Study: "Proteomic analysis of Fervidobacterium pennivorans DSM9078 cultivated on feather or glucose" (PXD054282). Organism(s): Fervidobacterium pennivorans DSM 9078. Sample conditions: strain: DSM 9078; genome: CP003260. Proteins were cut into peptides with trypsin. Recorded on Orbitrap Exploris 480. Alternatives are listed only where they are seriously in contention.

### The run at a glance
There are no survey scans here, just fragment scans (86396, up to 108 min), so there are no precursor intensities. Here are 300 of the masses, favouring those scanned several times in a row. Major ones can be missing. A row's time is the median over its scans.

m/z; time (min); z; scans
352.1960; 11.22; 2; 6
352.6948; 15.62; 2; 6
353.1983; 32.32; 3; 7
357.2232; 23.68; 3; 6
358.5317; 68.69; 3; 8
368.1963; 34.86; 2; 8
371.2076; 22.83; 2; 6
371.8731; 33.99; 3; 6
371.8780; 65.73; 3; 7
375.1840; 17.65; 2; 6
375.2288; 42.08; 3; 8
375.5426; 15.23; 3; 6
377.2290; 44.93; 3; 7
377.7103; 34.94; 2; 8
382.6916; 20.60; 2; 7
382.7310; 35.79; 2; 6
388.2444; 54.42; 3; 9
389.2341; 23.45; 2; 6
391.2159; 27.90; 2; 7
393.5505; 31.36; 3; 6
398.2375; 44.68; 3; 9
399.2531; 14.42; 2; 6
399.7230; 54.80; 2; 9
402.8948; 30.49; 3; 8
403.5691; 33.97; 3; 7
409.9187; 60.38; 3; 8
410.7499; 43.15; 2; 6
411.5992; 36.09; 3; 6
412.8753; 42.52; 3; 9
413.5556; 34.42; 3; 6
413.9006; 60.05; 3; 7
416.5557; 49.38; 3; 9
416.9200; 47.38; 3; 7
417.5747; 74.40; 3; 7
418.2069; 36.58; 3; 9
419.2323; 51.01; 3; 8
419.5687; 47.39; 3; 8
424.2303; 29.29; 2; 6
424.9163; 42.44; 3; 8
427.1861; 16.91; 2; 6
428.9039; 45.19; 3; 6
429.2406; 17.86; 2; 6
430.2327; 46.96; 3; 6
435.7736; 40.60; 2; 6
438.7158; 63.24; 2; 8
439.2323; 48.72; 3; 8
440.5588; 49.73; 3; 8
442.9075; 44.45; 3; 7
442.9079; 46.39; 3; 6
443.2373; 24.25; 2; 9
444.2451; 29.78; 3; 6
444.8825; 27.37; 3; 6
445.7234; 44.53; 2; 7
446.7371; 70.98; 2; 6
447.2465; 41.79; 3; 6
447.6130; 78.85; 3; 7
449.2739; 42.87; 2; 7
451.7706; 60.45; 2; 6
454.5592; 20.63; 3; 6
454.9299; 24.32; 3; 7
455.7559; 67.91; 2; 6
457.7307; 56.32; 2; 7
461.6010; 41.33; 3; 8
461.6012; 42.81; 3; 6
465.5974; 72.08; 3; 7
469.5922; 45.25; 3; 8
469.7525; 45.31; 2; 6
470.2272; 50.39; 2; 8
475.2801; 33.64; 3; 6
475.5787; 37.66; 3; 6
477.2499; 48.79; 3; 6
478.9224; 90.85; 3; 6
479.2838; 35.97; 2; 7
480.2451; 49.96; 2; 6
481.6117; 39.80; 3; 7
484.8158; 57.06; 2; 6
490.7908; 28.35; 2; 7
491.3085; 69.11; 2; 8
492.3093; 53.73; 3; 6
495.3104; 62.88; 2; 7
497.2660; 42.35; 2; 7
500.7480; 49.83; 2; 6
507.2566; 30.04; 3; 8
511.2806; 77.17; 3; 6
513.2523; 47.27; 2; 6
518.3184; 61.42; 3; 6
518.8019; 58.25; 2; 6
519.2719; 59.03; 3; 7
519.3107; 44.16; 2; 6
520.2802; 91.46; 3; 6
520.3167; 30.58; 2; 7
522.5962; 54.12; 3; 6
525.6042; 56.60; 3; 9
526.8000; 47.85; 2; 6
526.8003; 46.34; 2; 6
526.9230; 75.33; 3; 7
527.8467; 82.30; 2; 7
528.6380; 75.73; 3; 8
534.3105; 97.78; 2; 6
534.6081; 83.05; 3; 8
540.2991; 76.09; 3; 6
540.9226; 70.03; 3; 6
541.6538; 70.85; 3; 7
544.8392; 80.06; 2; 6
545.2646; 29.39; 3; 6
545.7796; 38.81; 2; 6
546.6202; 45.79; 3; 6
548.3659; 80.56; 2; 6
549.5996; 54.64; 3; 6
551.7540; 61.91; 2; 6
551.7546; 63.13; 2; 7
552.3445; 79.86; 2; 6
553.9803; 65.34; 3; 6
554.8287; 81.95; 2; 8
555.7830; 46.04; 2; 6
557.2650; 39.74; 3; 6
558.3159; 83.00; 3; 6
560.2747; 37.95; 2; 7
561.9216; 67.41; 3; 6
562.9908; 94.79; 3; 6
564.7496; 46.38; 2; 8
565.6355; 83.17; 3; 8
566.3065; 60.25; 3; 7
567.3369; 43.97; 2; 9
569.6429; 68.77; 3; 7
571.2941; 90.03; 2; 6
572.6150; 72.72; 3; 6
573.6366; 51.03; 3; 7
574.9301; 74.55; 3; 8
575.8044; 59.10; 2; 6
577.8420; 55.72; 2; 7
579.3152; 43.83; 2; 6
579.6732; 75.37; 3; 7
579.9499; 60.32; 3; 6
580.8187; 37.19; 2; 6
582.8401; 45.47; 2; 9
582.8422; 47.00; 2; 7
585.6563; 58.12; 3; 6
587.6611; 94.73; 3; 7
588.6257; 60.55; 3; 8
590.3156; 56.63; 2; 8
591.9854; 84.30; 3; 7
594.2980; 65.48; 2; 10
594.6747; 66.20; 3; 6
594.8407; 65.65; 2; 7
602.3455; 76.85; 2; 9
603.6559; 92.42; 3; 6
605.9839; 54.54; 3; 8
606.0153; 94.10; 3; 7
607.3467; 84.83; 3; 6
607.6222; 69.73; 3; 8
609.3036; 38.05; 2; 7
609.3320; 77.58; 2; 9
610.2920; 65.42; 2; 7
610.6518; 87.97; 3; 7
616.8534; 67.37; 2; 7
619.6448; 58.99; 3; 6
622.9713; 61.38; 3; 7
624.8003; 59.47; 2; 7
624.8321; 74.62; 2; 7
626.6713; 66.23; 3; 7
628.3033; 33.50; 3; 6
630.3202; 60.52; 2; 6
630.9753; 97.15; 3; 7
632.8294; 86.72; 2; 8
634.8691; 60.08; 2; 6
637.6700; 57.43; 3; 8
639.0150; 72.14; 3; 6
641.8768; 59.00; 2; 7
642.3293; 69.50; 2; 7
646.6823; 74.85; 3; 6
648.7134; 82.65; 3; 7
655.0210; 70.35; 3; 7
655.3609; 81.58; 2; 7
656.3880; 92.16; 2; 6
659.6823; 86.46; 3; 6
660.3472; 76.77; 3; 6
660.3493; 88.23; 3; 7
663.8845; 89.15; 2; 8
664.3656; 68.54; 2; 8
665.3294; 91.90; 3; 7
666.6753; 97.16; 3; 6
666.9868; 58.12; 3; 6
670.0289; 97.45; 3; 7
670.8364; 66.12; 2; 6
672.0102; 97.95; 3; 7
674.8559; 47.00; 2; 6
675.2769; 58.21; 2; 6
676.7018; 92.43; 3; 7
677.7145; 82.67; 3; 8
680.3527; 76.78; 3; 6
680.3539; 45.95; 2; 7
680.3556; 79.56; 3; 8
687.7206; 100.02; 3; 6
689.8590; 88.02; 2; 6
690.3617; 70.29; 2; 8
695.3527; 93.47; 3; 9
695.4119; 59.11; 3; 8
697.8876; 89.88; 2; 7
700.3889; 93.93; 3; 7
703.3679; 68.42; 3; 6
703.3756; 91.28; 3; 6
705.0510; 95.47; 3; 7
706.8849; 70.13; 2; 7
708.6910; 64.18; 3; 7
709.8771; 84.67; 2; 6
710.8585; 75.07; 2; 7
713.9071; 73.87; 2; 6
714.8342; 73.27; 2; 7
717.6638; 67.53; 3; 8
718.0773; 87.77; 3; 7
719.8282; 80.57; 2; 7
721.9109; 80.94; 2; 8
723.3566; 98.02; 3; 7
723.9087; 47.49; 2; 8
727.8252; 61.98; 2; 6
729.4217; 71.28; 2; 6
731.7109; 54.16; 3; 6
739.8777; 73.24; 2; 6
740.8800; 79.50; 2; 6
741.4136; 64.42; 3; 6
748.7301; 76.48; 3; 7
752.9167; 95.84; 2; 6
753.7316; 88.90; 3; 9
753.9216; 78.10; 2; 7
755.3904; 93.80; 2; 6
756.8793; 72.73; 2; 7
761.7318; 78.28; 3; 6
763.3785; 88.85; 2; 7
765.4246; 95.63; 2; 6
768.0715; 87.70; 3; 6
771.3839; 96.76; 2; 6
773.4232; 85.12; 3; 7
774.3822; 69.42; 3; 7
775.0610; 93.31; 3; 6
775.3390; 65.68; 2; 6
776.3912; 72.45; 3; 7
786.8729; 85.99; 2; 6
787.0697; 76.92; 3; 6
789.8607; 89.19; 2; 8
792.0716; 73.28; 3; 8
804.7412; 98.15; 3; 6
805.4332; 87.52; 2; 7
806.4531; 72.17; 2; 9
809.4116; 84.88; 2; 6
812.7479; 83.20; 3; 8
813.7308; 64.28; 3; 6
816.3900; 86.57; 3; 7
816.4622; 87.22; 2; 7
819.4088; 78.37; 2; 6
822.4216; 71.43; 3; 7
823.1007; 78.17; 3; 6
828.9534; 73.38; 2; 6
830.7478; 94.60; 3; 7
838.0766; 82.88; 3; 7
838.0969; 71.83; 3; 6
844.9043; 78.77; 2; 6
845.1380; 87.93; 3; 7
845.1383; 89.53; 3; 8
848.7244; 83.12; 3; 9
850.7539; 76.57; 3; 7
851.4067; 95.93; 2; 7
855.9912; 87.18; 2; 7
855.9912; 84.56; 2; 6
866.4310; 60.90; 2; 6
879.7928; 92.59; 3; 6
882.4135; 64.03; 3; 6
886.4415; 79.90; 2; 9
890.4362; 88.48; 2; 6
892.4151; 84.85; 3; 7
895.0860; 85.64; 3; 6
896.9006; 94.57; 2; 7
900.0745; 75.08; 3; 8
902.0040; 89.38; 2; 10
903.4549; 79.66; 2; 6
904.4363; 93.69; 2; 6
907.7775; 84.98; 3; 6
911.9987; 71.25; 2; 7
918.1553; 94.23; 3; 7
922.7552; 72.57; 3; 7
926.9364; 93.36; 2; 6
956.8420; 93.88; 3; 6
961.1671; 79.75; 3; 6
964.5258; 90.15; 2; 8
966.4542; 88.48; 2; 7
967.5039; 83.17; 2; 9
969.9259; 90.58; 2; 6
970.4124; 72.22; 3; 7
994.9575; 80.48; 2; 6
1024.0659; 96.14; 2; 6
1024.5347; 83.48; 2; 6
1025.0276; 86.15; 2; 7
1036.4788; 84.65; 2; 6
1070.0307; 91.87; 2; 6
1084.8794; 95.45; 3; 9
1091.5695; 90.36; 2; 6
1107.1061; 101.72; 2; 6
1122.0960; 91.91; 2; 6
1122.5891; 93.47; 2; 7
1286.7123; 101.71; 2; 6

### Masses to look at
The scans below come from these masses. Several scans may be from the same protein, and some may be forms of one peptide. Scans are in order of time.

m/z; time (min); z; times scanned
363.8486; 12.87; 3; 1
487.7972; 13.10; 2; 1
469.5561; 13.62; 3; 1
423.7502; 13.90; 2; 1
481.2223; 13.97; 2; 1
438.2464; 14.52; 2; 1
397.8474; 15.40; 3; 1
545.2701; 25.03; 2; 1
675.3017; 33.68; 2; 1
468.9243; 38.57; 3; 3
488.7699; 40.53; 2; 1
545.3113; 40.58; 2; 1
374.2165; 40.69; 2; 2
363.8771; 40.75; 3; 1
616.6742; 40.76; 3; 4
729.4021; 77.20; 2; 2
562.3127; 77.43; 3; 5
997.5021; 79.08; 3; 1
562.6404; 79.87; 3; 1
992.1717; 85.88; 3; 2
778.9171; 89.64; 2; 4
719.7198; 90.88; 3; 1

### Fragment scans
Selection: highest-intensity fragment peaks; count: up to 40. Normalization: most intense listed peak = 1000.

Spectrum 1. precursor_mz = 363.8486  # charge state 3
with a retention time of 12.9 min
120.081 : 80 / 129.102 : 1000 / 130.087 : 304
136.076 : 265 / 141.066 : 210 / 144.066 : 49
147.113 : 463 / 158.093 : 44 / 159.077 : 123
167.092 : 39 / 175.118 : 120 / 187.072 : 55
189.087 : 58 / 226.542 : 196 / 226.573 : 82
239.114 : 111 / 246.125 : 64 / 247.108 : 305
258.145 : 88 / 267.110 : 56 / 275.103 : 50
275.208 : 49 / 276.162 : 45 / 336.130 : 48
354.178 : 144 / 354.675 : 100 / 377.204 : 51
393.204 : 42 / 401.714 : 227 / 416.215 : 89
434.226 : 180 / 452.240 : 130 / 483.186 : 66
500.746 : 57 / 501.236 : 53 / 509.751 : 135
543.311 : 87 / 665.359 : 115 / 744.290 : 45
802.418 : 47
Candidate peptides:
- ADTHENFKK (99%)
Ions assigned:
120.081  immonium F
129.102  y(1)-H2O+
130.087  y(1)-NH3+
147.113  y(1)+
159.077  a(2)+
187.072  b(2)+
275.208  y(2)+
393.204  y(6)-NH3++
401.714  y(6)++
452.240  y(7)++
483.186  internal DTHE
500.746  y(8)-H2O++
501.236  y(8)-NH3++
509.751  y(8)++
665.359  y(5)+
802.418  y(6)+

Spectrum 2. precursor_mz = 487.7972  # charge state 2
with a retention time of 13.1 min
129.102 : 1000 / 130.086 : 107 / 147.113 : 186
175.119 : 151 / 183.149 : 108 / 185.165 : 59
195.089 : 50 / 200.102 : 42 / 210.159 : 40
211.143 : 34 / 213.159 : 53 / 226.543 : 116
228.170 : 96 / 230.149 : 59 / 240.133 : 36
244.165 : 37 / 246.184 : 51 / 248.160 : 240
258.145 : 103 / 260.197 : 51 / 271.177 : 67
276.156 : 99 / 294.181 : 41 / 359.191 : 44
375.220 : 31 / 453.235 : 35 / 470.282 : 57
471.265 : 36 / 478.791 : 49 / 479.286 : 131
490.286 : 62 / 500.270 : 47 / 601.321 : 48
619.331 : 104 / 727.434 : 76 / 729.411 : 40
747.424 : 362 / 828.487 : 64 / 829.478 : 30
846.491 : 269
Candidate peptides:
- KVKELETK (99%)
Ions assigned:
129.102  y(1)-H2O+
130.086  y(1)-NH3+
147.113  y(1)+
210.159  b(2)-H2O+
211.143  b(2)-NH3+
228.170  b(2)+
230.149  y(2)-H2O+
240.133  internal KE-H2O
248.160  y(2)+
258.145  internal KE
359.191  y(3)-H2O+
478.791  precursor-H2O++
479.286  precursor-NH3++
490.286  y(4)+
500.270  internal KELE
601.321  y(5)-H2O+
619.331  y(5)+
727.434  b(6)+
729.411  y(6)-H2O+
747.424  y(6)+
828.487  b(7)+
846.491  y(7)+

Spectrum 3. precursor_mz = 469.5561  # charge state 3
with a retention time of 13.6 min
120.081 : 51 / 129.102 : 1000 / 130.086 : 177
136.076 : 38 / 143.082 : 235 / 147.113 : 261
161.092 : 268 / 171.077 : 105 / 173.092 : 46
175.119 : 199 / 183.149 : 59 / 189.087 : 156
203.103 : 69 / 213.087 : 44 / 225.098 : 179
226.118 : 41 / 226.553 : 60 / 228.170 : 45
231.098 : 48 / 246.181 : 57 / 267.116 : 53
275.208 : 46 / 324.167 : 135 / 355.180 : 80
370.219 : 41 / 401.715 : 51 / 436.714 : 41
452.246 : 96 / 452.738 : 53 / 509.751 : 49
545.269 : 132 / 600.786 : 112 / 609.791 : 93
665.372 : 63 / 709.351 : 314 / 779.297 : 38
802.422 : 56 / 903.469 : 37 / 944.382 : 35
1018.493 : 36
Compared with scan 1, the neutral mass is about 317.12 Da heavier. The peaks in common include scan 1's y(1)+, y(2)+, y(6)+, y(6)++ and y(8)++.
Candidate peptides:
- STEADTHENFKK (99%)
Ions assigned:
120.081  immonium F
129.102  y(1)-H2O+
130.086  y(1)-NH3+
147.113  y(1)+
161.092  a(2)+
171.077  b(2)-H2O+
189.087  b(2)+
275.208  y(2)+
401.715  y(6)++
509.751  y(8)++
545.269  y(9)++
600.786  y(10)-H2O++
609.791  y(10)++
802.422  y(6)+
903.469  y(7)+
1018.493  y(8)+

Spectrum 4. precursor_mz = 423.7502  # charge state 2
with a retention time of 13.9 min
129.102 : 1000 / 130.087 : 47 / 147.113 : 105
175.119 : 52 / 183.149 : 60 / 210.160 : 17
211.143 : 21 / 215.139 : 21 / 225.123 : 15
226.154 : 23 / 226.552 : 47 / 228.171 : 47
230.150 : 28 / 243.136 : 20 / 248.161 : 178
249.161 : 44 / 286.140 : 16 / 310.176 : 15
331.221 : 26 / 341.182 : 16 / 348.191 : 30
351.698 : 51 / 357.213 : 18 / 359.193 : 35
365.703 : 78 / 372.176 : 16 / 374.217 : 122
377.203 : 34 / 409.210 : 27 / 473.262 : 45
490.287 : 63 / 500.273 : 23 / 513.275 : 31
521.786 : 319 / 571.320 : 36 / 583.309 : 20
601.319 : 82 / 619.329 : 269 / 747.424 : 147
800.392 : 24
Against scan 2, the neutral mass is about 128.09 Da lighter. Shared peaks include that scan's y(1)+, y(2)+, y(4)+, y(5)+ and y(6)+.
Candidate peptides:
- VKELETK (99%)
Ions assigned:
129.102  y(1)-H2O+
130.087  y(1)-NH3+
147.113  y(1)+
210.160  b(2)-H2O+
211.143  b(2)-NH3+
215.139  internal EL-CO
225.123  internal EL-H2O
228.171  b(2)+
230.150  y(2)-H2O+
243.136  internal EL
248.161  y(2)+
357.213  b(3)+
359.193  y(3)-H2O+
365.703  y(6)-NH3++
372.176  internal ELE
374.217  y(6)++
377.203  y(3)+
473.262  y(4)-NH3+
490.287  y(4)+
500.273  internal KELE
601.319  y(5)-H2O+
619.329  y(5)+
747.424  y(6)+

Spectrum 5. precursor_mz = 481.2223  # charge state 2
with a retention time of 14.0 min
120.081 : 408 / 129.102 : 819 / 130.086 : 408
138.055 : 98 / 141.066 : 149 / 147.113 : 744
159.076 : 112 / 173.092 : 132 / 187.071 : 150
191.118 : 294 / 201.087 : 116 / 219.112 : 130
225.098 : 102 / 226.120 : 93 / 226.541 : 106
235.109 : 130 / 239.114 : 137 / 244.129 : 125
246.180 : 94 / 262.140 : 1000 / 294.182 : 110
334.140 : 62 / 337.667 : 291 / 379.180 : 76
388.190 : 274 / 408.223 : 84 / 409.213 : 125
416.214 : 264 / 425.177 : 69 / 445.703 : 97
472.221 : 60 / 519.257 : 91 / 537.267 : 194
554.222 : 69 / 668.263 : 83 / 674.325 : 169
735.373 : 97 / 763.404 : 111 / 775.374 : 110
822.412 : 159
Compared with scan 1, the neutral mass is about 128.09 Da lighter. The peaks in common include scan 1's b(2)+ and y(1)+. Shifted by that mass, divided by the ion's charge: that scan's y(5)+ to 537.267 (y(4)+ here), y(6)+ to 674.325 (y(5)+ here), y(6)++ to 337.667 (y(5)++ here), y(7)++ to 388.190 (y(6)++ here), y(8)++ to 445.703 (y(7)++ here).
Candidate peptides:
- ADTHENFK (99%)
Ions assigned:
120.081  immonium F
129.102  y(1)-H2O+
130.086  y(1)-NH3+
147.113  y(1)+
159.076  a(2)+
187.071  b(2)+
239.114  internal TH
294.182  y(2)+
337.667  y(5)++
388.190  y(6)++
408.223  y(3)+
425.177  b(4)+
445.703  y(7)++
472.221  precursor-H2O++
519.257  y(4)-H2O+
537.267  y(4)+
554.222  b(5)+
668.263  b(6)+
674.325  y(5)+
775.374  y(6)+

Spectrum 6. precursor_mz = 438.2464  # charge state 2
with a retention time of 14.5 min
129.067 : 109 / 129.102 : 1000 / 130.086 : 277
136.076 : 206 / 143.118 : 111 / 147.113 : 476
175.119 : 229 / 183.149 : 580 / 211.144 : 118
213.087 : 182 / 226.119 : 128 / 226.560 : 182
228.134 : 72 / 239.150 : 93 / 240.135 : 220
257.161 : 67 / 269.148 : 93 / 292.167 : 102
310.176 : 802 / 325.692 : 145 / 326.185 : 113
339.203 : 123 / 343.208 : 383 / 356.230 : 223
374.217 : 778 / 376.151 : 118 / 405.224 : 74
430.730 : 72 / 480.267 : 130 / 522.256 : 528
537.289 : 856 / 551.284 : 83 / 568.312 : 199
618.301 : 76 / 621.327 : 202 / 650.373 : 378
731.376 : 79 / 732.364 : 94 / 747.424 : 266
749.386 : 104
Candidate peptides:
- GAPLGHPAR (99%)
Ions assigned:
129.067  b(2)+
175.119  y(1)+
226.119  b(3)+
269.148  y(5)++
325.692  y(6)++
326.185  y(3)-NH3+
339.203  b(4)+
343.208  y(3)+
374.217  y(7)++
405.224  internal PLGH
480.267  y(4)+
537.289  y(5)+
650.373  y(6)+
747.424  y(7)+

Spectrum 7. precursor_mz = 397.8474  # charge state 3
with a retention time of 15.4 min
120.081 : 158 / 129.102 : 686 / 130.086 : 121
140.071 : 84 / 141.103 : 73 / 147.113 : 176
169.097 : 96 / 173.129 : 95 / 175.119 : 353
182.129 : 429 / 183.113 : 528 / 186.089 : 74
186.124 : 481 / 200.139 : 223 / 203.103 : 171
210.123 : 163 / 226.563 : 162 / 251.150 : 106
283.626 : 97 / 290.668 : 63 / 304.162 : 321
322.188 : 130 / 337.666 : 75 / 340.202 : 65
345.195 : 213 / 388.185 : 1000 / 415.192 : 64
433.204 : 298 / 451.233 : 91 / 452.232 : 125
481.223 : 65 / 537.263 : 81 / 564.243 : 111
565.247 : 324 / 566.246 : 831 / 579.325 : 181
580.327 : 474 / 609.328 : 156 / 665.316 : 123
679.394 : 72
Compared with scan 5, this peptide measures about 230.09 Da heavier. The peaks in common include that scan's y(1)+, y(4)+, y(5)++ and y(6)++.
Candidate peptides:
- TEADTHENFK (99%)
Ions assigned:
120.081  immonium F
129.102  y(1)-H2O+
130.086  y(1)-NH3+
147.113  y(1)+
203.103  a(2)+
337.666  y(5)++
388.185  y(6)++
481.223  y(8)++
537.263  y(4)+

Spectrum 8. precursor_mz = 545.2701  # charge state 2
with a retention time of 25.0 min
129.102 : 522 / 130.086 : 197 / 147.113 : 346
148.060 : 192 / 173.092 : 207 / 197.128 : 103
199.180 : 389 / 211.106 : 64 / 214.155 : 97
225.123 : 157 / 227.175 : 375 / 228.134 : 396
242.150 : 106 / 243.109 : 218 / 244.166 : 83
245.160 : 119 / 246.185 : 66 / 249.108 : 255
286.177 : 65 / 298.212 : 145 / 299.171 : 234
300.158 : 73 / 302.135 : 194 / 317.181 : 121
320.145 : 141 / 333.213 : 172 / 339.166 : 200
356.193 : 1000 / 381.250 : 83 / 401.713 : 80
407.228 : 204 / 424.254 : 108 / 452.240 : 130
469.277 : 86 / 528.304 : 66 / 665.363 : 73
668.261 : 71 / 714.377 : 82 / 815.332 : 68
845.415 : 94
Same neutral mass as scan 1, at another charge, but 12 min later. Shared peaks include that scan's y(1)+, y(5)+, y(6)++ and y(7)++.
Candidate peptides:
- ADTHENFKK (90%)
Ions assigned:
129.102  y(1)-H2O+
130.086  y(1)-NH3+
147.113  y(1)+
401.713  y(6)++
452.240  y(7)++
665.363  y(5)+
668.261  b(6)+
815.332  b(7)+

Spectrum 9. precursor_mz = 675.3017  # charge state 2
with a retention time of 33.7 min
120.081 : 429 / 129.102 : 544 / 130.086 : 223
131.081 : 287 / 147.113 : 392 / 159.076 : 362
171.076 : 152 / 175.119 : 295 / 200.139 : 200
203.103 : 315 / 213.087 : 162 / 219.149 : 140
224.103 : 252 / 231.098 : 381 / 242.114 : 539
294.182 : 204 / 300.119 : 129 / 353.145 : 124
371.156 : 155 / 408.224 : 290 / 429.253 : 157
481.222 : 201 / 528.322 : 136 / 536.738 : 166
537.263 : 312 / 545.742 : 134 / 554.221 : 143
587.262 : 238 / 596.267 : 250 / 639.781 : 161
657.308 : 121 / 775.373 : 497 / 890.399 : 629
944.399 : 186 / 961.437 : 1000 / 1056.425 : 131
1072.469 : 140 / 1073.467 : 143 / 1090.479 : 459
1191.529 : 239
Compared with scan 7, the neutral mass is about 158.07 Da heavier. The peaks in common include that scan's y(1)+, y(4)+ and y(8)++.
Candidate peptides:
- ASTEADTHENFK (99%)
Ions assigned:
120.081  immonium F
129.102  y(1)-H2O+
130.086  y(1)-NH3+
131.081  a(2)+
147.113  y(1)+
159.076  b(2)+
203.103  internal TE-CO
213.087  internal TE-H2O
231.098  internal TE
242.114  b(3)-H2O+
294.182  y(2)+
371.156  b(4)-H2O+
408.224  y(3)+
481.222  y(8)++
536.738  y(9)-H2O++
537.263  y(4)+
545.742  y(9)++
587.262  y(10)-H2O++
596.267  y(10)++
639.781  y(11)++
775.373  y(6)+
890.399  y(7)+
961.437  y(8)+
1056.425  b(10)+
1072.469  y(9)-H2O+
1073.467  y(9)-H2O+ M+1
1090.479  y(9)+
1191.529  y(10)+

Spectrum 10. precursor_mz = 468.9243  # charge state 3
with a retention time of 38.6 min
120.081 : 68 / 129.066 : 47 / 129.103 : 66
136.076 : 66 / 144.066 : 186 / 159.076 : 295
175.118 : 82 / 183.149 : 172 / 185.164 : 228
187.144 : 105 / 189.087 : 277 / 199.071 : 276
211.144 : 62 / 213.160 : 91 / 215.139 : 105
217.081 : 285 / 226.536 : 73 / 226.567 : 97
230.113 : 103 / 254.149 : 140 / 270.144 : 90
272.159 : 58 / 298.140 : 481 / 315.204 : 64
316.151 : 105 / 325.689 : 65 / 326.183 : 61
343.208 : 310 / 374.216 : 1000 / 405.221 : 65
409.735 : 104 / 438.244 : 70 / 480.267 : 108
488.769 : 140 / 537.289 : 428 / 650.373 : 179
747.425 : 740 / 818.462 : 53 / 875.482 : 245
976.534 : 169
Compared with scan 6, the neutral mass is about 529.27 Da heavier. Recurring here: that scan's y(1)+, y(3)+, y(4)+, y(5)+, y(6)+, y(6)++, y(7)+ and y(7)++.
Candidate peptides:
- DTVITGAPLGHPAR (99%)
Ions assigned:
129.066  internal GA
159.076  internal TG
175.118  y(1)+
183.149  internal PL-CO
185.164  internal VI-CO
187.144  internal IT-CO
189.087  a(2)+
199.071  b(2)-H2O+
211.144  internal PL
213.160  internal VI
215.139  internal IT
217.081  b(2)+
230.113  internal TGA
254.149  internal ITG-H2O
272.159  internal ITG
298.140  b(3)-H2O+
316.151  b(3)+
325.689  y(6)++
326.183  y(3)-NH3+
343.208  y(3)+
374.216  y(7)++
405.221  internal PLGH
409.735  y(8)++
438.244  y(9)++
480.267  y(4)+
488.769  y(10)++
537.289  y(5)+
650.373  y(6)+
747.425  y(7)+
818.462  y(8)+
875.482  y(9)+
976.534  y(10)+

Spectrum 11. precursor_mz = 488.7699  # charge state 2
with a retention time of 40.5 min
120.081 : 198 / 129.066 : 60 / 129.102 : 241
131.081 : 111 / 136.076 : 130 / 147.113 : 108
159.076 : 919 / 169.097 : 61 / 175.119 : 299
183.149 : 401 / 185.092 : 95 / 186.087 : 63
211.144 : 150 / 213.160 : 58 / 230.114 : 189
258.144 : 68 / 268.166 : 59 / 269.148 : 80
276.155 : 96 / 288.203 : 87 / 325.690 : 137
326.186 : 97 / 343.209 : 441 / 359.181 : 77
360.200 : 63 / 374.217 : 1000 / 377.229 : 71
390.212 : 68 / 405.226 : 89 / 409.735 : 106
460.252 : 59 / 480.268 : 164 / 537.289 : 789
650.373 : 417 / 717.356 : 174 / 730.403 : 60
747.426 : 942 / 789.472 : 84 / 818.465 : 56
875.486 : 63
Compared with scan 6, this peptide measures about 101.05 Da heavier. The peaks in common include that scan's y(3)+, y(4)+, y(5)+, y(5)++, y(6)+, y(6)++, y(7)+ and y(7)++. Shifted by that mass: scan 6's b(2)+ to 230.114 (b(3)+ here).
Candidate peptides:
- TGAPLGHPAR (99%)
Ions assigned:
129.066  internal GA
131.081  a(2)+
159.076  b(2)+
169.097  internal AP
175.119  y(1)+
183.149  internal PL-CO
211.144  internal PL
230.114  b(3)+
268.166  internal PLG
269.148  y(5)++
325.690  y(6)++
326.186  y(3)-NH3+
343.209  y(3)+
374.217  y(7)++
405.226  internal PLGH
409.735  y(8)++
480.268  y(4)+
537.289  y(5)+
650.373  y(6)+
730.403  y(7)-NH3+
747.426  y(7)+
818.465  y(8)+
875.486  y(9)+

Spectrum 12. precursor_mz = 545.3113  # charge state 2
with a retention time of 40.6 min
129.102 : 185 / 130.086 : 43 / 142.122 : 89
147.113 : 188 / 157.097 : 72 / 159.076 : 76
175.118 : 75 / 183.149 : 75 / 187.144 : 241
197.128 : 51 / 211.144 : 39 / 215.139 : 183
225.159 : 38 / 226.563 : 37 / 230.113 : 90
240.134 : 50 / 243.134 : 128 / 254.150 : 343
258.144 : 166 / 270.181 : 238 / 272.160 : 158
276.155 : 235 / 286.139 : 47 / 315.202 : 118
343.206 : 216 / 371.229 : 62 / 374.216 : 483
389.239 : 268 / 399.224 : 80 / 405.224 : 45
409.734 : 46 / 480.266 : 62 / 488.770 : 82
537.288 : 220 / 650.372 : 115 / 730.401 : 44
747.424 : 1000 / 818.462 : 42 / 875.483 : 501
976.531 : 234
Against scan 11, the neutral mass is about 113.08 Da heavier. Recurring here: scan 11's y(1)+, y(3)+, y(4)+, y(5)+, y(6)+, y(8)+, y(8)++ and y(9)+. Shifted by that mass: that scan's b(2)+ to 272.160 (b(3)+ here).
Candidate peptides:
- ITGAPLGHPAR (99%)
Ions assigned:
159.076  internal TG
175.118  y(1)+
183.149  internal PL-CO
187.144  a(2)+
197.128  b(2)-H2O+
211.144  internal PL
215.139  b(2)+
230.113  internal TGA
254.150  b(3)-H2O+
272.160  b(3)+
343.206  y(3)+
405.224  internal PLGH
409.734  y(8)++
480.266  y(4)+
488.770  y(10)++
537.288  y(5)+
650.372  y(6)+
730.401  y(7)-NH3+
818.462  y(8)+
875.483  y(9)+
976.531  y(10)+

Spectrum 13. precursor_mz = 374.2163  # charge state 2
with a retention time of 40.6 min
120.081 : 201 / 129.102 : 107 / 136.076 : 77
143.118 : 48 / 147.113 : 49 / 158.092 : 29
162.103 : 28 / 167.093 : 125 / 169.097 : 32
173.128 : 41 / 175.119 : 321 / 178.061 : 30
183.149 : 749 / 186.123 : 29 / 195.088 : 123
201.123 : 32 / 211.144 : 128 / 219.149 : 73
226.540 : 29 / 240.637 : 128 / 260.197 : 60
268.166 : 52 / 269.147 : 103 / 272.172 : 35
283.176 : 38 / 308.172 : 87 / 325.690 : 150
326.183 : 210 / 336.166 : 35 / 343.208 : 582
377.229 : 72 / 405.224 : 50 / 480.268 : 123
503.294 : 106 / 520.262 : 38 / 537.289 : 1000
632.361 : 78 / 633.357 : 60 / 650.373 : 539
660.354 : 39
Compared with scan 6, the neutral mass is about 128.06 Da lighter. Recurring here: scan 6's y(1)+, y(3)+, y(4)+, y(5)+, y(5)++, y(6)+ and y(6)++. Shifted by that mass: scan 6's b(4)+ to 211.144 (b(2)+ here).
Candidate peptides:
- PLGHPAR (98%)
Ions assigned:
158.092  y(1)-NH3+
167.093  internal GH-CO
169.097  internal PA
175.119  y(1)+
183.149  a(2)+
195.088  internal GH
211.144  b(2)+
240.637  y(4)++
268.166  b(3)+
269.147  y(5)++
308.172  internal LGH
325.690  y(6)++
326.183  y(3)-NH3+
343.208  y(3)+
377.229  a(4)+
405.224  b(4)+
480.268  y(4)+
520.262  y(5)-NH3+
537.289  y(5)+
650.373  y(6)+

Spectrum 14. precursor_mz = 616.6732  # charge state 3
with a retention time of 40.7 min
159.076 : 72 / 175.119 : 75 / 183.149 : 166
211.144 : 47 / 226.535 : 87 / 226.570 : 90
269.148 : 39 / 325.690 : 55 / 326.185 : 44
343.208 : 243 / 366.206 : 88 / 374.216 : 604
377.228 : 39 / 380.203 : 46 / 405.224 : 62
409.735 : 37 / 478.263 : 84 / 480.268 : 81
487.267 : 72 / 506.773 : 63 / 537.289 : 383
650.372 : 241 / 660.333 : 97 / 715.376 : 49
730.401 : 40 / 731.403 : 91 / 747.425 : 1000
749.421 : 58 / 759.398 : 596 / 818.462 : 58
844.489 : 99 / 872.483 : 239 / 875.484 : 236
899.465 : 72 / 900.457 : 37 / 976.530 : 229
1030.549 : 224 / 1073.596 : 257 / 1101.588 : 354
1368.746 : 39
Relative to scan 10, the neutral mass is about 443.25 Da heavier. Recurring here: that scan's y(6)+, y(6)++, y(7)+, y(7)++, y(8)+, y(8)++, y(9)+ and y(10)+. Moved by the same mass: that scan's b(2)+ to 660.333 (b(6)+ here), b(3)+ to 759.398 (b(7)+ here).
Candidate peptides:
- SSIRDTVITGAPLGHPAR (99%)
Ions assigned:
159.076  internal TG
175.119  y(1)+
183.149  internal PL-CO
211.144  internal PL
269.148  y(5)++
325.690  y(6)++
326.185  y(3)-NH3+
343.208  y(3)+
374.216  y(7)++
380.203  b(7)++
405.224  internal PLGH
409.735  y(8)++
478.263  b(9)-H2O++
480.268  y(4)+
487.267  b(9)++
506.773  b(10)-H2O++
537.289  y(5)+
650.372  y(6)+
660.333  b(6)+
730.401  y(7)-NH3+
731.403  a(7)+
747.425  y(7)+
759.398  b(7)+
818.462  y(8)+
844.489  a(8)+
872.483  b(8)+
875.484  y(9)+
976.530  y(10)+
1030.549  b(10)+
1073.596  a(11)+
1101.588  b(11)+
1368.746  b(14)+

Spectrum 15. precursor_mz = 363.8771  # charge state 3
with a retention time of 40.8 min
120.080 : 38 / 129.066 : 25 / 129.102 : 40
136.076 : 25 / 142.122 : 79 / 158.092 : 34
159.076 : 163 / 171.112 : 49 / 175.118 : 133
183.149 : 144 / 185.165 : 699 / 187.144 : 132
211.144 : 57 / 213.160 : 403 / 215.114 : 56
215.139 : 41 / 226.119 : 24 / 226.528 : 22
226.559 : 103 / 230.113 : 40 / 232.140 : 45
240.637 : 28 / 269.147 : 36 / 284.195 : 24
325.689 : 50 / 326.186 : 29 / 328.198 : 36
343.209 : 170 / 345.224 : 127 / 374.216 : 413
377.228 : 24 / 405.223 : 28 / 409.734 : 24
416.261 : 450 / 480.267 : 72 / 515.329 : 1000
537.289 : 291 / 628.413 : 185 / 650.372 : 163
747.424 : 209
The same neutral mass as scan 12, at another charge and at about the same time. Recurring here: scan 12's b(2)+, y(1)+, y(3)+, y(4)+, y(5)+, y(6)+ and y(8)++.
Candidate peptides:
- ITGAPLGHPAR (99%)
Ions assigned:
158.092  y(1)-NH3+
175.118  y(1)+
187.144  a(2)+
215.139  b(2)+
226.119  internal GAP
230.113  internal TGA
240.637  y(4)++
269.147  y(5)++
325.689  y(6)++
326.186  y(3)-NH3+
343.209  y(3)+
405.223  internal PLGH
409.734  y(8)++
480.267  y(4)+
537.289  y(5)+
650.372  y(6)+

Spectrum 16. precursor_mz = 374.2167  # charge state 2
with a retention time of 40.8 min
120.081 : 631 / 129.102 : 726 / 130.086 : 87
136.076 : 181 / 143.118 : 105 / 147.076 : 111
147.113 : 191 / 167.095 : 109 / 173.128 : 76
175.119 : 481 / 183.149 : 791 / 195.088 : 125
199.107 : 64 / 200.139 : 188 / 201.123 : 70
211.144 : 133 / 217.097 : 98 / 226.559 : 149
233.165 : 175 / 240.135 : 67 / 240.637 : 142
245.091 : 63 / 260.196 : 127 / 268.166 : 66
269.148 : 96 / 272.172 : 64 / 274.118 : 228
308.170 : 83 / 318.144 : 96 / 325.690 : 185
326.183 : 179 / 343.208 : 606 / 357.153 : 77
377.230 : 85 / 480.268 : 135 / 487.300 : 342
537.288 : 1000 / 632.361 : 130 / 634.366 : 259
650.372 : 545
The same precursor as scan 13 and at about the same time. Shared peaks include scan 13's y(1)+, y(3)+, y(4)+, y(4)++, y(5)+, y(5)++, y(6)+ and y(6)++.
Candidate peptides:
- PLGHPAR (98%)
Ions assigned:
175.119  y(1)+
183.149  a(2)+
195.088  internal GH
211.144  b(2)+
240.637  y(4)++
268.166  b(3)+
269.148  y(5)++
308.170  internal LGH
325.690  y(6)++
326.183  y(3)-NH3+
343.208  y(3)+
480.268  y(4)+
537.288  y(5)+
650.372  y(6)+

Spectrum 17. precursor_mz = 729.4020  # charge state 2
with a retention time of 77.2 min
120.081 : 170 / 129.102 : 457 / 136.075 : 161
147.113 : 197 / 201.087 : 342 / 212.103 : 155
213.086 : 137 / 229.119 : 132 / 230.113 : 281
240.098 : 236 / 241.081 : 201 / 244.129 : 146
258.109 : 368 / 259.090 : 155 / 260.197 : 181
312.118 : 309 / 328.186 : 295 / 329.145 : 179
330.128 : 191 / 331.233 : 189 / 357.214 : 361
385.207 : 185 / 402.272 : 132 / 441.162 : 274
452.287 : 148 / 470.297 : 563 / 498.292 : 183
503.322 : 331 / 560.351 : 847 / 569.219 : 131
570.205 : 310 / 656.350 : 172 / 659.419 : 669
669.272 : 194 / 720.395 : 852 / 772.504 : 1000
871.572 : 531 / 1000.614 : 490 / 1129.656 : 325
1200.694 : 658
Candidate peptides:
- QEAEEVLVGSLRK (99%)
Ions assigned:
129.102  y(1)-H2O+
147.113  y(1)+
201.087  internal EA
229.119  internal EV
230.113  a(2)+
240.098  b(2)-H2O+
241.081  b(2)-NH3+
244.129  internal VGS
258.109  b(2)+
312.118  b(3)-NH3+
329.145  b(3)+
330.128  internal EAE
357.214  internal LVGS
441.162  b(4)-NH3+
560.351  y(5)+
569.219  b(5)-H2O+
570.205  b(5)-NH3+
656.350  b(12)++
659.419  y(6)+
669.272  b(6)-NH3+
720.395  precursor-H2O++
772.504  y(7)+
871.572  y(8)+
1000.614  y(9)+
1129.656  y(10)+
1200.694  y(11)+

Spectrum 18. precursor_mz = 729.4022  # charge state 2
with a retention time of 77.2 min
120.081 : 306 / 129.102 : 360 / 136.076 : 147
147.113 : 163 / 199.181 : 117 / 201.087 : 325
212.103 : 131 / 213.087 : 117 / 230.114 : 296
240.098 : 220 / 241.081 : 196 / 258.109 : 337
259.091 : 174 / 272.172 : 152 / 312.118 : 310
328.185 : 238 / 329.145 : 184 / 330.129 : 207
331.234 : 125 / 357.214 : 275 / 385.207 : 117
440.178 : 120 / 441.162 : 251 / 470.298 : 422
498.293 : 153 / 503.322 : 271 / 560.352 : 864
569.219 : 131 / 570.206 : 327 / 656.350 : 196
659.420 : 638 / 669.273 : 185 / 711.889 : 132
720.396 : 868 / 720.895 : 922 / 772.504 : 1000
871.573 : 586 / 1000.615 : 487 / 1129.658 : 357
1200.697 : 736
Same precursor as scan 17 and at about the same time. Shared peaks include that scan's y(1)+, y(5)+, y(6)+, y(7)+, y(8)+, y(9)+, y(10)+ and y(11)+.
Candidate peptides:
- QEAEEVLVGSLRK (99%)
Ions assigned:
129.102  y(1)-H2O+
147.113  y(1)+
201.087  internal EA
230.114  a(2)+
240.098  b(2)-H2O+
241.081  b(2)-NH3+
258.109  b(2)+
259.091  internal EE
312.118  b(3)-NH3+
329.145  b(3)+
330.129  internal EAE
357.214  internal LVGS
440.178  b(4)-H2O+
441.162  b(4)-NH3+
560.352  y(5)+
569.219  b(5)-H2O+
570.206  b(5)-NH3+
656.350  b(12)++
659.420  y(6)+
669.273  b(6)-NH3+
720.396  precursor-H2O++
720.895  precursor-NH3++
772.504  y(7)+
871.573  y(8)+
1000.615  y(9)+
1129.658  y(10)+
1200.697  y(11)+

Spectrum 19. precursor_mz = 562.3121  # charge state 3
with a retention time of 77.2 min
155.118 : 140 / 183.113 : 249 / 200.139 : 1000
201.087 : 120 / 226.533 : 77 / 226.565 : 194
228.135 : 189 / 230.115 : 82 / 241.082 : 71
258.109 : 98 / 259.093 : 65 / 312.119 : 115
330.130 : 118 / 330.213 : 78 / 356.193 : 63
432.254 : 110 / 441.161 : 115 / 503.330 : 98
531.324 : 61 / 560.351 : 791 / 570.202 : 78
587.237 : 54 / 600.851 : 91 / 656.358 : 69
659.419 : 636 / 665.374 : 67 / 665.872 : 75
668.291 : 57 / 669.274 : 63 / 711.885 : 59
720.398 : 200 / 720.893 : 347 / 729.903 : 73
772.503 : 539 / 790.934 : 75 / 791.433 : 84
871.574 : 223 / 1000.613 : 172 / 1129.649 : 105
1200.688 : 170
Against scan 18, the neutral mass is about 227.12 Da heavier. Recurring here: scan 18's y(5)+, y(6)+, y(7)+, y(8)+, y(9)+, y(10)+ and y(11)+.
Candidate peptides:
- NLQEAEEVLVGSLRK (99%)
Ions assigned:
200.139  a(2)+
201.087  internal EA
228.135  b(2)+
230.115  internal QE-CO
241.082  internal EE-H2O
258.109  internal QE
259.093  internal EE
312.119  internal EAE-H2O
330.130  internal EAE
330.213  y(6)++
356.193  b(3)+
503.330  y(4)+
560.351  y(5)+
600.851  y(11)++
659.419  y(6)+
665.374  y(12)++
665.872  y(12)++ M+1
668.291  b(6)-NH3+
720.398  y(13)-H2O++
720.893  y(13)-NH3++
772.503  y(7)+
871.574  y(8)+
1000.613  y(9)+
1129.649  y(10)+
1200.688  y(11)+

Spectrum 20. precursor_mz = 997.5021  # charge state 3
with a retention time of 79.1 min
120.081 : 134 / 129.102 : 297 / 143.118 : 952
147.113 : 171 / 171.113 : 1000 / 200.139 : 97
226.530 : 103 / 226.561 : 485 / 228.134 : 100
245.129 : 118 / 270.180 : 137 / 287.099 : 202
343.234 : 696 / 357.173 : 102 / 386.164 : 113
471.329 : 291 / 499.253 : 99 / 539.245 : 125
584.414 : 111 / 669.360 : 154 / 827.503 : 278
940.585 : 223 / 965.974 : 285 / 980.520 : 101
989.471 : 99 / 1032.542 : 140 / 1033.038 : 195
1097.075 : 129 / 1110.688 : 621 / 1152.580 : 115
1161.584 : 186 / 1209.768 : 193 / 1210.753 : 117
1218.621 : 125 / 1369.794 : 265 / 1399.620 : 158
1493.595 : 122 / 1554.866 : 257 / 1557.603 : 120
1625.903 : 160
Candidate peptides:
- AVVDGNIEEGSFM[Oxidation]AGQC[Carbamidomethyl]VGLINEIKPVK (99%)
Ions assigned:
120.081  immonium F
129.102  y(1)-H2O+
143.118  a(2)+
147.113  y(1)+
171.113  b(2)+
200.139  internal NI-CO
228.134  internal NI
270.180  b(3)+
287.099  internal DGN
343.234  y(3)+
386.164  internal VDGN
471.329  y(4)+
539.245  b(6)-NH3+
584.414  y(5)+
669.360  b(7)+
827.503  y(7)+
940.585  y(8)+
1032.542  y(19)++
1033.038  y(19)++ M+1
1110.688  y(10)+
1152.580  y(21)-H2O++
1161.584  y(21)++
1209.768  y(11)+
1369.794  y(12)+
1554.866  y(14)+
1625.903  y(15)+

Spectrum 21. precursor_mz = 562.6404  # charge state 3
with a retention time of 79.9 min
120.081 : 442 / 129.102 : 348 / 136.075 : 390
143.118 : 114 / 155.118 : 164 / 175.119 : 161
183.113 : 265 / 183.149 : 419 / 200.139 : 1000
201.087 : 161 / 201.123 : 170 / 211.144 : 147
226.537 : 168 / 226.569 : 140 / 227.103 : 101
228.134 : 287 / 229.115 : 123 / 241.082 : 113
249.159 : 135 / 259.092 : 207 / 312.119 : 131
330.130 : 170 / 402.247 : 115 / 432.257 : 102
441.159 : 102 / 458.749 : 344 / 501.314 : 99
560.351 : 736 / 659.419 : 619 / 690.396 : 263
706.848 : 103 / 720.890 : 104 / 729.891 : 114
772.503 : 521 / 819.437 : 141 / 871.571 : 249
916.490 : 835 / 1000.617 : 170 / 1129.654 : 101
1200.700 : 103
Relative to scan 19, this peptide measures about 0.98 Da heavier. The peaks in common include scan 19's b(2)+, y(5)+, y(6)+, y(7)+, y(8)+, y(9)+, y(10)+ and y(11)+.
Candidate peptides:
- NLQ[Deamidated]EAEEVLVGSLRK (95%)
Ions assigned:
129.102  y(1)-H2O+
200.139  a(2)+
228.134  b(2)+
312.119  internal Q[Deamidated]EA-H2O
330.130  internal Q[Deamidated]EA
560.351  y(5)+
659.419  y(6)+
720.890  y(13)-H2O++
729.891  y(13)++
772.503  y(7)+
871.571  y(8)+
1000.617  y(9)+
1129.654  y(10)+
1200.700  y(11)+

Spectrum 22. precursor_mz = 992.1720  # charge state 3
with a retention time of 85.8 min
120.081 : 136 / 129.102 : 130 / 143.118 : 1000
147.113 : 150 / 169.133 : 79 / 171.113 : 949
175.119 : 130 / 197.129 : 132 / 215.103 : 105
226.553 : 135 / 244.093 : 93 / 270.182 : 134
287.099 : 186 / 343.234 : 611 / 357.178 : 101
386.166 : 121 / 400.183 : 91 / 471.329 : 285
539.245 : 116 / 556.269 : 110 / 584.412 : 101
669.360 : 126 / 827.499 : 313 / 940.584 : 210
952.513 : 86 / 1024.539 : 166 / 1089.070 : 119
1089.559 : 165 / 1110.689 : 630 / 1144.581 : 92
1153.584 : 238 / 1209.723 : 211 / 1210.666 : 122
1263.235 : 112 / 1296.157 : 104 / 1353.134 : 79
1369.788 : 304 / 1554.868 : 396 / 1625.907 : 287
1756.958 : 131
Against scan 20, the neutral mass is about 15.99 Da lighter. Shared peaks include scan 20's y(4)+, y(5)+, y(7)+, y(8)+, y(10)+, y(12)+, y(14)+ and y(15)+. Shifted by that mass, divided by the ion's charge: scan 20's y(19)++ to 1024.539, y(21)++ to 1153.584.
Candidate peptides:
- AVVDGNIEEGSFMAGQC[Carbamidomethyl]VGLINEIKPVK (99%)
Ions assigned:
120.081  immonium F
129.102  y(1)-H2O+
143.118  a(2)+
147.113  y(1)+
169.133  internal PV-CO
171.113  b(2)+
197.129  internal PV
215.103  internal VD
244.093  internal NE
270.182  b(3)+
287.099  internal DGN
343.234  y(3)+
357.178  internal NIE
386.166  internal VDGN
400.183  internal DGNI
471.329  y(4)+
539.245  b(6)-NH3+
556.269  b(6)+
584.412  y(5)+
669.360  b(7)+
827.499  y(7)+
940.584  y(8)+
952.513  y(17)++
1024.539  y(19)++
1110.689  y(10)+
1144.581  y(21)-H2O++
1153.584  y(21)++
1369.788  y(12)+
1554.868  y(14)+
1625.907  y(15)+
1756.958  y(16)+

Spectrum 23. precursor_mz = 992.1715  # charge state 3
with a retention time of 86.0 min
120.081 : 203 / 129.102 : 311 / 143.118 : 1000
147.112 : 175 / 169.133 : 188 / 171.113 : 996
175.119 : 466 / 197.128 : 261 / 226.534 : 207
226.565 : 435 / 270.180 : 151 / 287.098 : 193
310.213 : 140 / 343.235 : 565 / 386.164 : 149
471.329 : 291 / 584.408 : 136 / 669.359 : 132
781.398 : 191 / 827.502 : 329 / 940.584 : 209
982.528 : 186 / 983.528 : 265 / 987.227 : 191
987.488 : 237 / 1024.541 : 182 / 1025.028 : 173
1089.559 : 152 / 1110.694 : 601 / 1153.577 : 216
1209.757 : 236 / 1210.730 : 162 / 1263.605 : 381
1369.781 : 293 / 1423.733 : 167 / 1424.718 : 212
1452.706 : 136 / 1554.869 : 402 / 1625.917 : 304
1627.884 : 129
The same precursor as scan 22 and at about the same time. Shared peaks include that scan's y(7)+, y(8)+, y(10)+, y(12)+, y(14)+, y(15)+, y(19)++ and y(21)++.
Candidate peptides:
- AVVDGNIEEGSFMAGQC[Carbamidomethyl]VGLINEIKPVK (99%)
Ions assigned:
120.081  immonium F
129.102  y(1)-H2O+
143.118  a(2)+
147.112  y(1)+
169.133  internal PV-CO
171.113  b(2)+
197.128  internal PV
270.180  b(3)+
287.098  internal DGN
343.235  y(3)+
386.164  internal VDGN
471.329  y(4)+
584.408  y(5)+
669.359  b(7)+
827.502  y(7)+
940.584  y(8)+
1024.541  y(19)++
1110.694  y(10)+
1153.577  y(21)++
1209.757  y(11)+
1369.781  y(12)+
1554.869  y(14)+
1625.917  y(15)+

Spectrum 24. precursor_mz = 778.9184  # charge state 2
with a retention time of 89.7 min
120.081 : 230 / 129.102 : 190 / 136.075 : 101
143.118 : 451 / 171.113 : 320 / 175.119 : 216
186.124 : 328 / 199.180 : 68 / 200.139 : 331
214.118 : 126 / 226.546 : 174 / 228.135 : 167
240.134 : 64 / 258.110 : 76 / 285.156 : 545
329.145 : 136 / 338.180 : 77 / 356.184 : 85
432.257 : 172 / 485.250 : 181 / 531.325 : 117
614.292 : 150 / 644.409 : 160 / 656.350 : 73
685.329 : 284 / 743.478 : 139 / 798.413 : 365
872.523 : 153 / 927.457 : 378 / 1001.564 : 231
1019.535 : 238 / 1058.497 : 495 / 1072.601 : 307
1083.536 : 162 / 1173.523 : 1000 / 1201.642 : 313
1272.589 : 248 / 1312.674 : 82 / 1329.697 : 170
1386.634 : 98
Compared with scan 19, the neutral mass is about 128.09 Da lighter. The peaks in common include that scan's b(2)+. Shifted by that mass: that scan's y(5)+ to 432.257 (y(4)+ here), y(6)+ to 531.325 (y(5)+ here), y(7)+ to 644.409 (y(6)+ here), y(8)+ to 743.478 (y(7)+ here), y(9)+ to 872.523 (y(8)+ here).
Candidate peptides:
- NLQEAEEVLVGSLR (99%)
Ions assigned:
175.119  y(1)+
200.139  a(2)+
228.135  b(2)+
329.145  internal QEA
338.180  b(3)-H2O+
432.257  y(4)+
531.325  y(5)+
644.409  y(6)+
656.350  y(12)-H2O++
743.478  y(7)+
872.523  y(8)+
1001.564  y(9)+
1072.601  y(10)+
1201.642  y(11)+
1312.674  y(12)-NH3+
1329.697  y(12)+
Probably mixed in: GLNVDMELAEFYR [z=2] - b(2)+ 171.113, b(3)+ 285.156, y(3)+ 485.250, y(4)+ 614.292, y(5)+ 685.329, y(6)+ 798.413, y(7)+ 927.457, y(8)+ 1058.497, y(9)+ 1173.523, y(10)+ 1272.589, y(11)+ 1386.634

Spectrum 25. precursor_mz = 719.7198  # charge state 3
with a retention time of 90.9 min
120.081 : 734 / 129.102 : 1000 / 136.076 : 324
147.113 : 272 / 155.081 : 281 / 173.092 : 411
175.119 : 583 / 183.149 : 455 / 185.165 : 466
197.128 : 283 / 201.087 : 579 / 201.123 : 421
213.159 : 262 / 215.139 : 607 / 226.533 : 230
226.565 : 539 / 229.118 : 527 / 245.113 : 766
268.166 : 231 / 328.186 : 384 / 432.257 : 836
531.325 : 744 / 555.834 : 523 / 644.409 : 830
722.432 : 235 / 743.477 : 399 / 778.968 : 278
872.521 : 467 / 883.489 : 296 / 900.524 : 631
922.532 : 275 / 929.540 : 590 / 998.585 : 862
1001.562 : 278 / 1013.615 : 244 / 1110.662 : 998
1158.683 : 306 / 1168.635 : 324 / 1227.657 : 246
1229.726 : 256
Against scan 24, the neutral mass is about 600.32 Da heavier. Shared peaks include that scan's y(1)+, y(4)+, y(5)+, y(6)+, y(7)+, y(8)+ and y(9)+.
Candidate peptides:
- ELETKNLQEAEEVLVGSLR (90%)
Ions assigned:
175.119  y(1)+
215.139  a(2)+
432.257  y(4)+
531.325  y(5)+
644.409  y(6)+
743.477  y(7)+
872.521  y(8)+
1001.562  y(9)+

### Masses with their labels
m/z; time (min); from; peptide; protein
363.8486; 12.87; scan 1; ADTHENFKK; Enoyl-(Acyl-carrier-protein) reductase II (H9UBV8)
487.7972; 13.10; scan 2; KVKELETK; Enoyl-(Acyl-carrier-protein) reductase II (H9UBV8)
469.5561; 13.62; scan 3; STEADTHENFKK; Enoyl-(Acyl-carrier-protein) reductase II (H9UBV8)
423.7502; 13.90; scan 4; VKELETK; Enoyl-(Acyl-carrier-protein) reductase II (H9UBV8)
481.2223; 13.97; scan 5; ADTHENFK; Enoyl-(Acyl-carrier-protein) reductase II (H9UBV8)
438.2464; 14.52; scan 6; GAPLGHPAR; Enoyl-(Acyl-carrier-protein) reductase II (H9UBV8)
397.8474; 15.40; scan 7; TEADTHENFK; Enoyl-(Acyl-carrier-protein) reductase II (H9UBV8)
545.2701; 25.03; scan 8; ADTHENFKK; Enoyl-(Acyl-carrier-protein) reductase II (H9UBV8)
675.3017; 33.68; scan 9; ASTEADTHENFK; Enoyl-(Acyl-carrier-protein) reductase II (H9UBV8)
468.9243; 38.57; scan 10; DTVITGAPLGHPAR; Enoyl-(Acyl-carrier-protein) reductase II (H9UBV8)
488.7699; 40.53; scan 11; TGAPLGHPAR; Enoyl-(Acyl-carrier-protein) reductase II (H9UBV8)
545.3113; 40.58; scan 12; ITGAPLGHPAR; Enoyl-(Acyl-carrier-protein) reductase II (H9UBV8)
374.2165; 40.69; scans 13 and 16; PLGHPAR; Enoyl-(Acyl-carrier-protein) reductase II (H9UBV8)
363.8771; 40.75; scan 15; ITGAPLGHPAR; Enoyl-(Acyl-carrier-protein) reductase II (H9UBV8)
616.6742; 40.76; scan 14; SSIRDTVITGAPLGHPAR; Enoyl-(Acyl-carrier-protein) reductase II (H9UBV8)
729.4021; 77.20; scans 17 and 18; QEAEEVLVGSLRK; Enoyl-(Acyl-carrier-protein) reductase II (H9UBV8)
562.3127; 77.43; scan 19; NLQEAEEVLVGSLRK; Enoyl-(Acyl-carrier-protein) reductase II (H9UBV8)
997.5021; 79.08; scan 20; AVVDGNIEEGSFM[Oxidation]AGQC[Carbamidomethyl]VGLINEIKPVK; Enoyl-(Acyl-carrier-protein) reductase II (H9UBV8)
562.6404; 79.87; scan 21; NLQ[Deamidated]EAEEVLVGSLRK; Enoyl-(Acyl-carrier-protein) reductase II (H9UBV8)
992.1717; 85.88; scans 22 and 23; AVVDGNIEEGSFMAGQC[Carbamidomethyl]VGLINEIKPVK; Enoyl-(Acyl-carrier-protein) reductase II (H9UBV8)
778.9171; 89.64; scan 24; NLQEAEEVLVGSLR; Enoyl-(Acyl-carrier-protein) reductase II (H9UBV8)
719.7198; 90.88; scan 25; ELETKNLQEAEEVLVGSLR; Enoyl-(Acyl-carrier-protein) reductase II (H9UBV8)

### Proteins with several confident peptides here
- Scans 1, 2, 3, 4, 5, 6, 7, 8, 9, 10, 11, 12, 13, 14, 15, 16, 17, 18, 19, 20, 21, 22, 23, 24 and 25: 18 peptides of Enoyl-(Acyl-carrier-protein) reductase II (Ferpe_0889, H9UBV8). These scans cover residues 200-212, 217-234 and 243-293 of its 315 residues.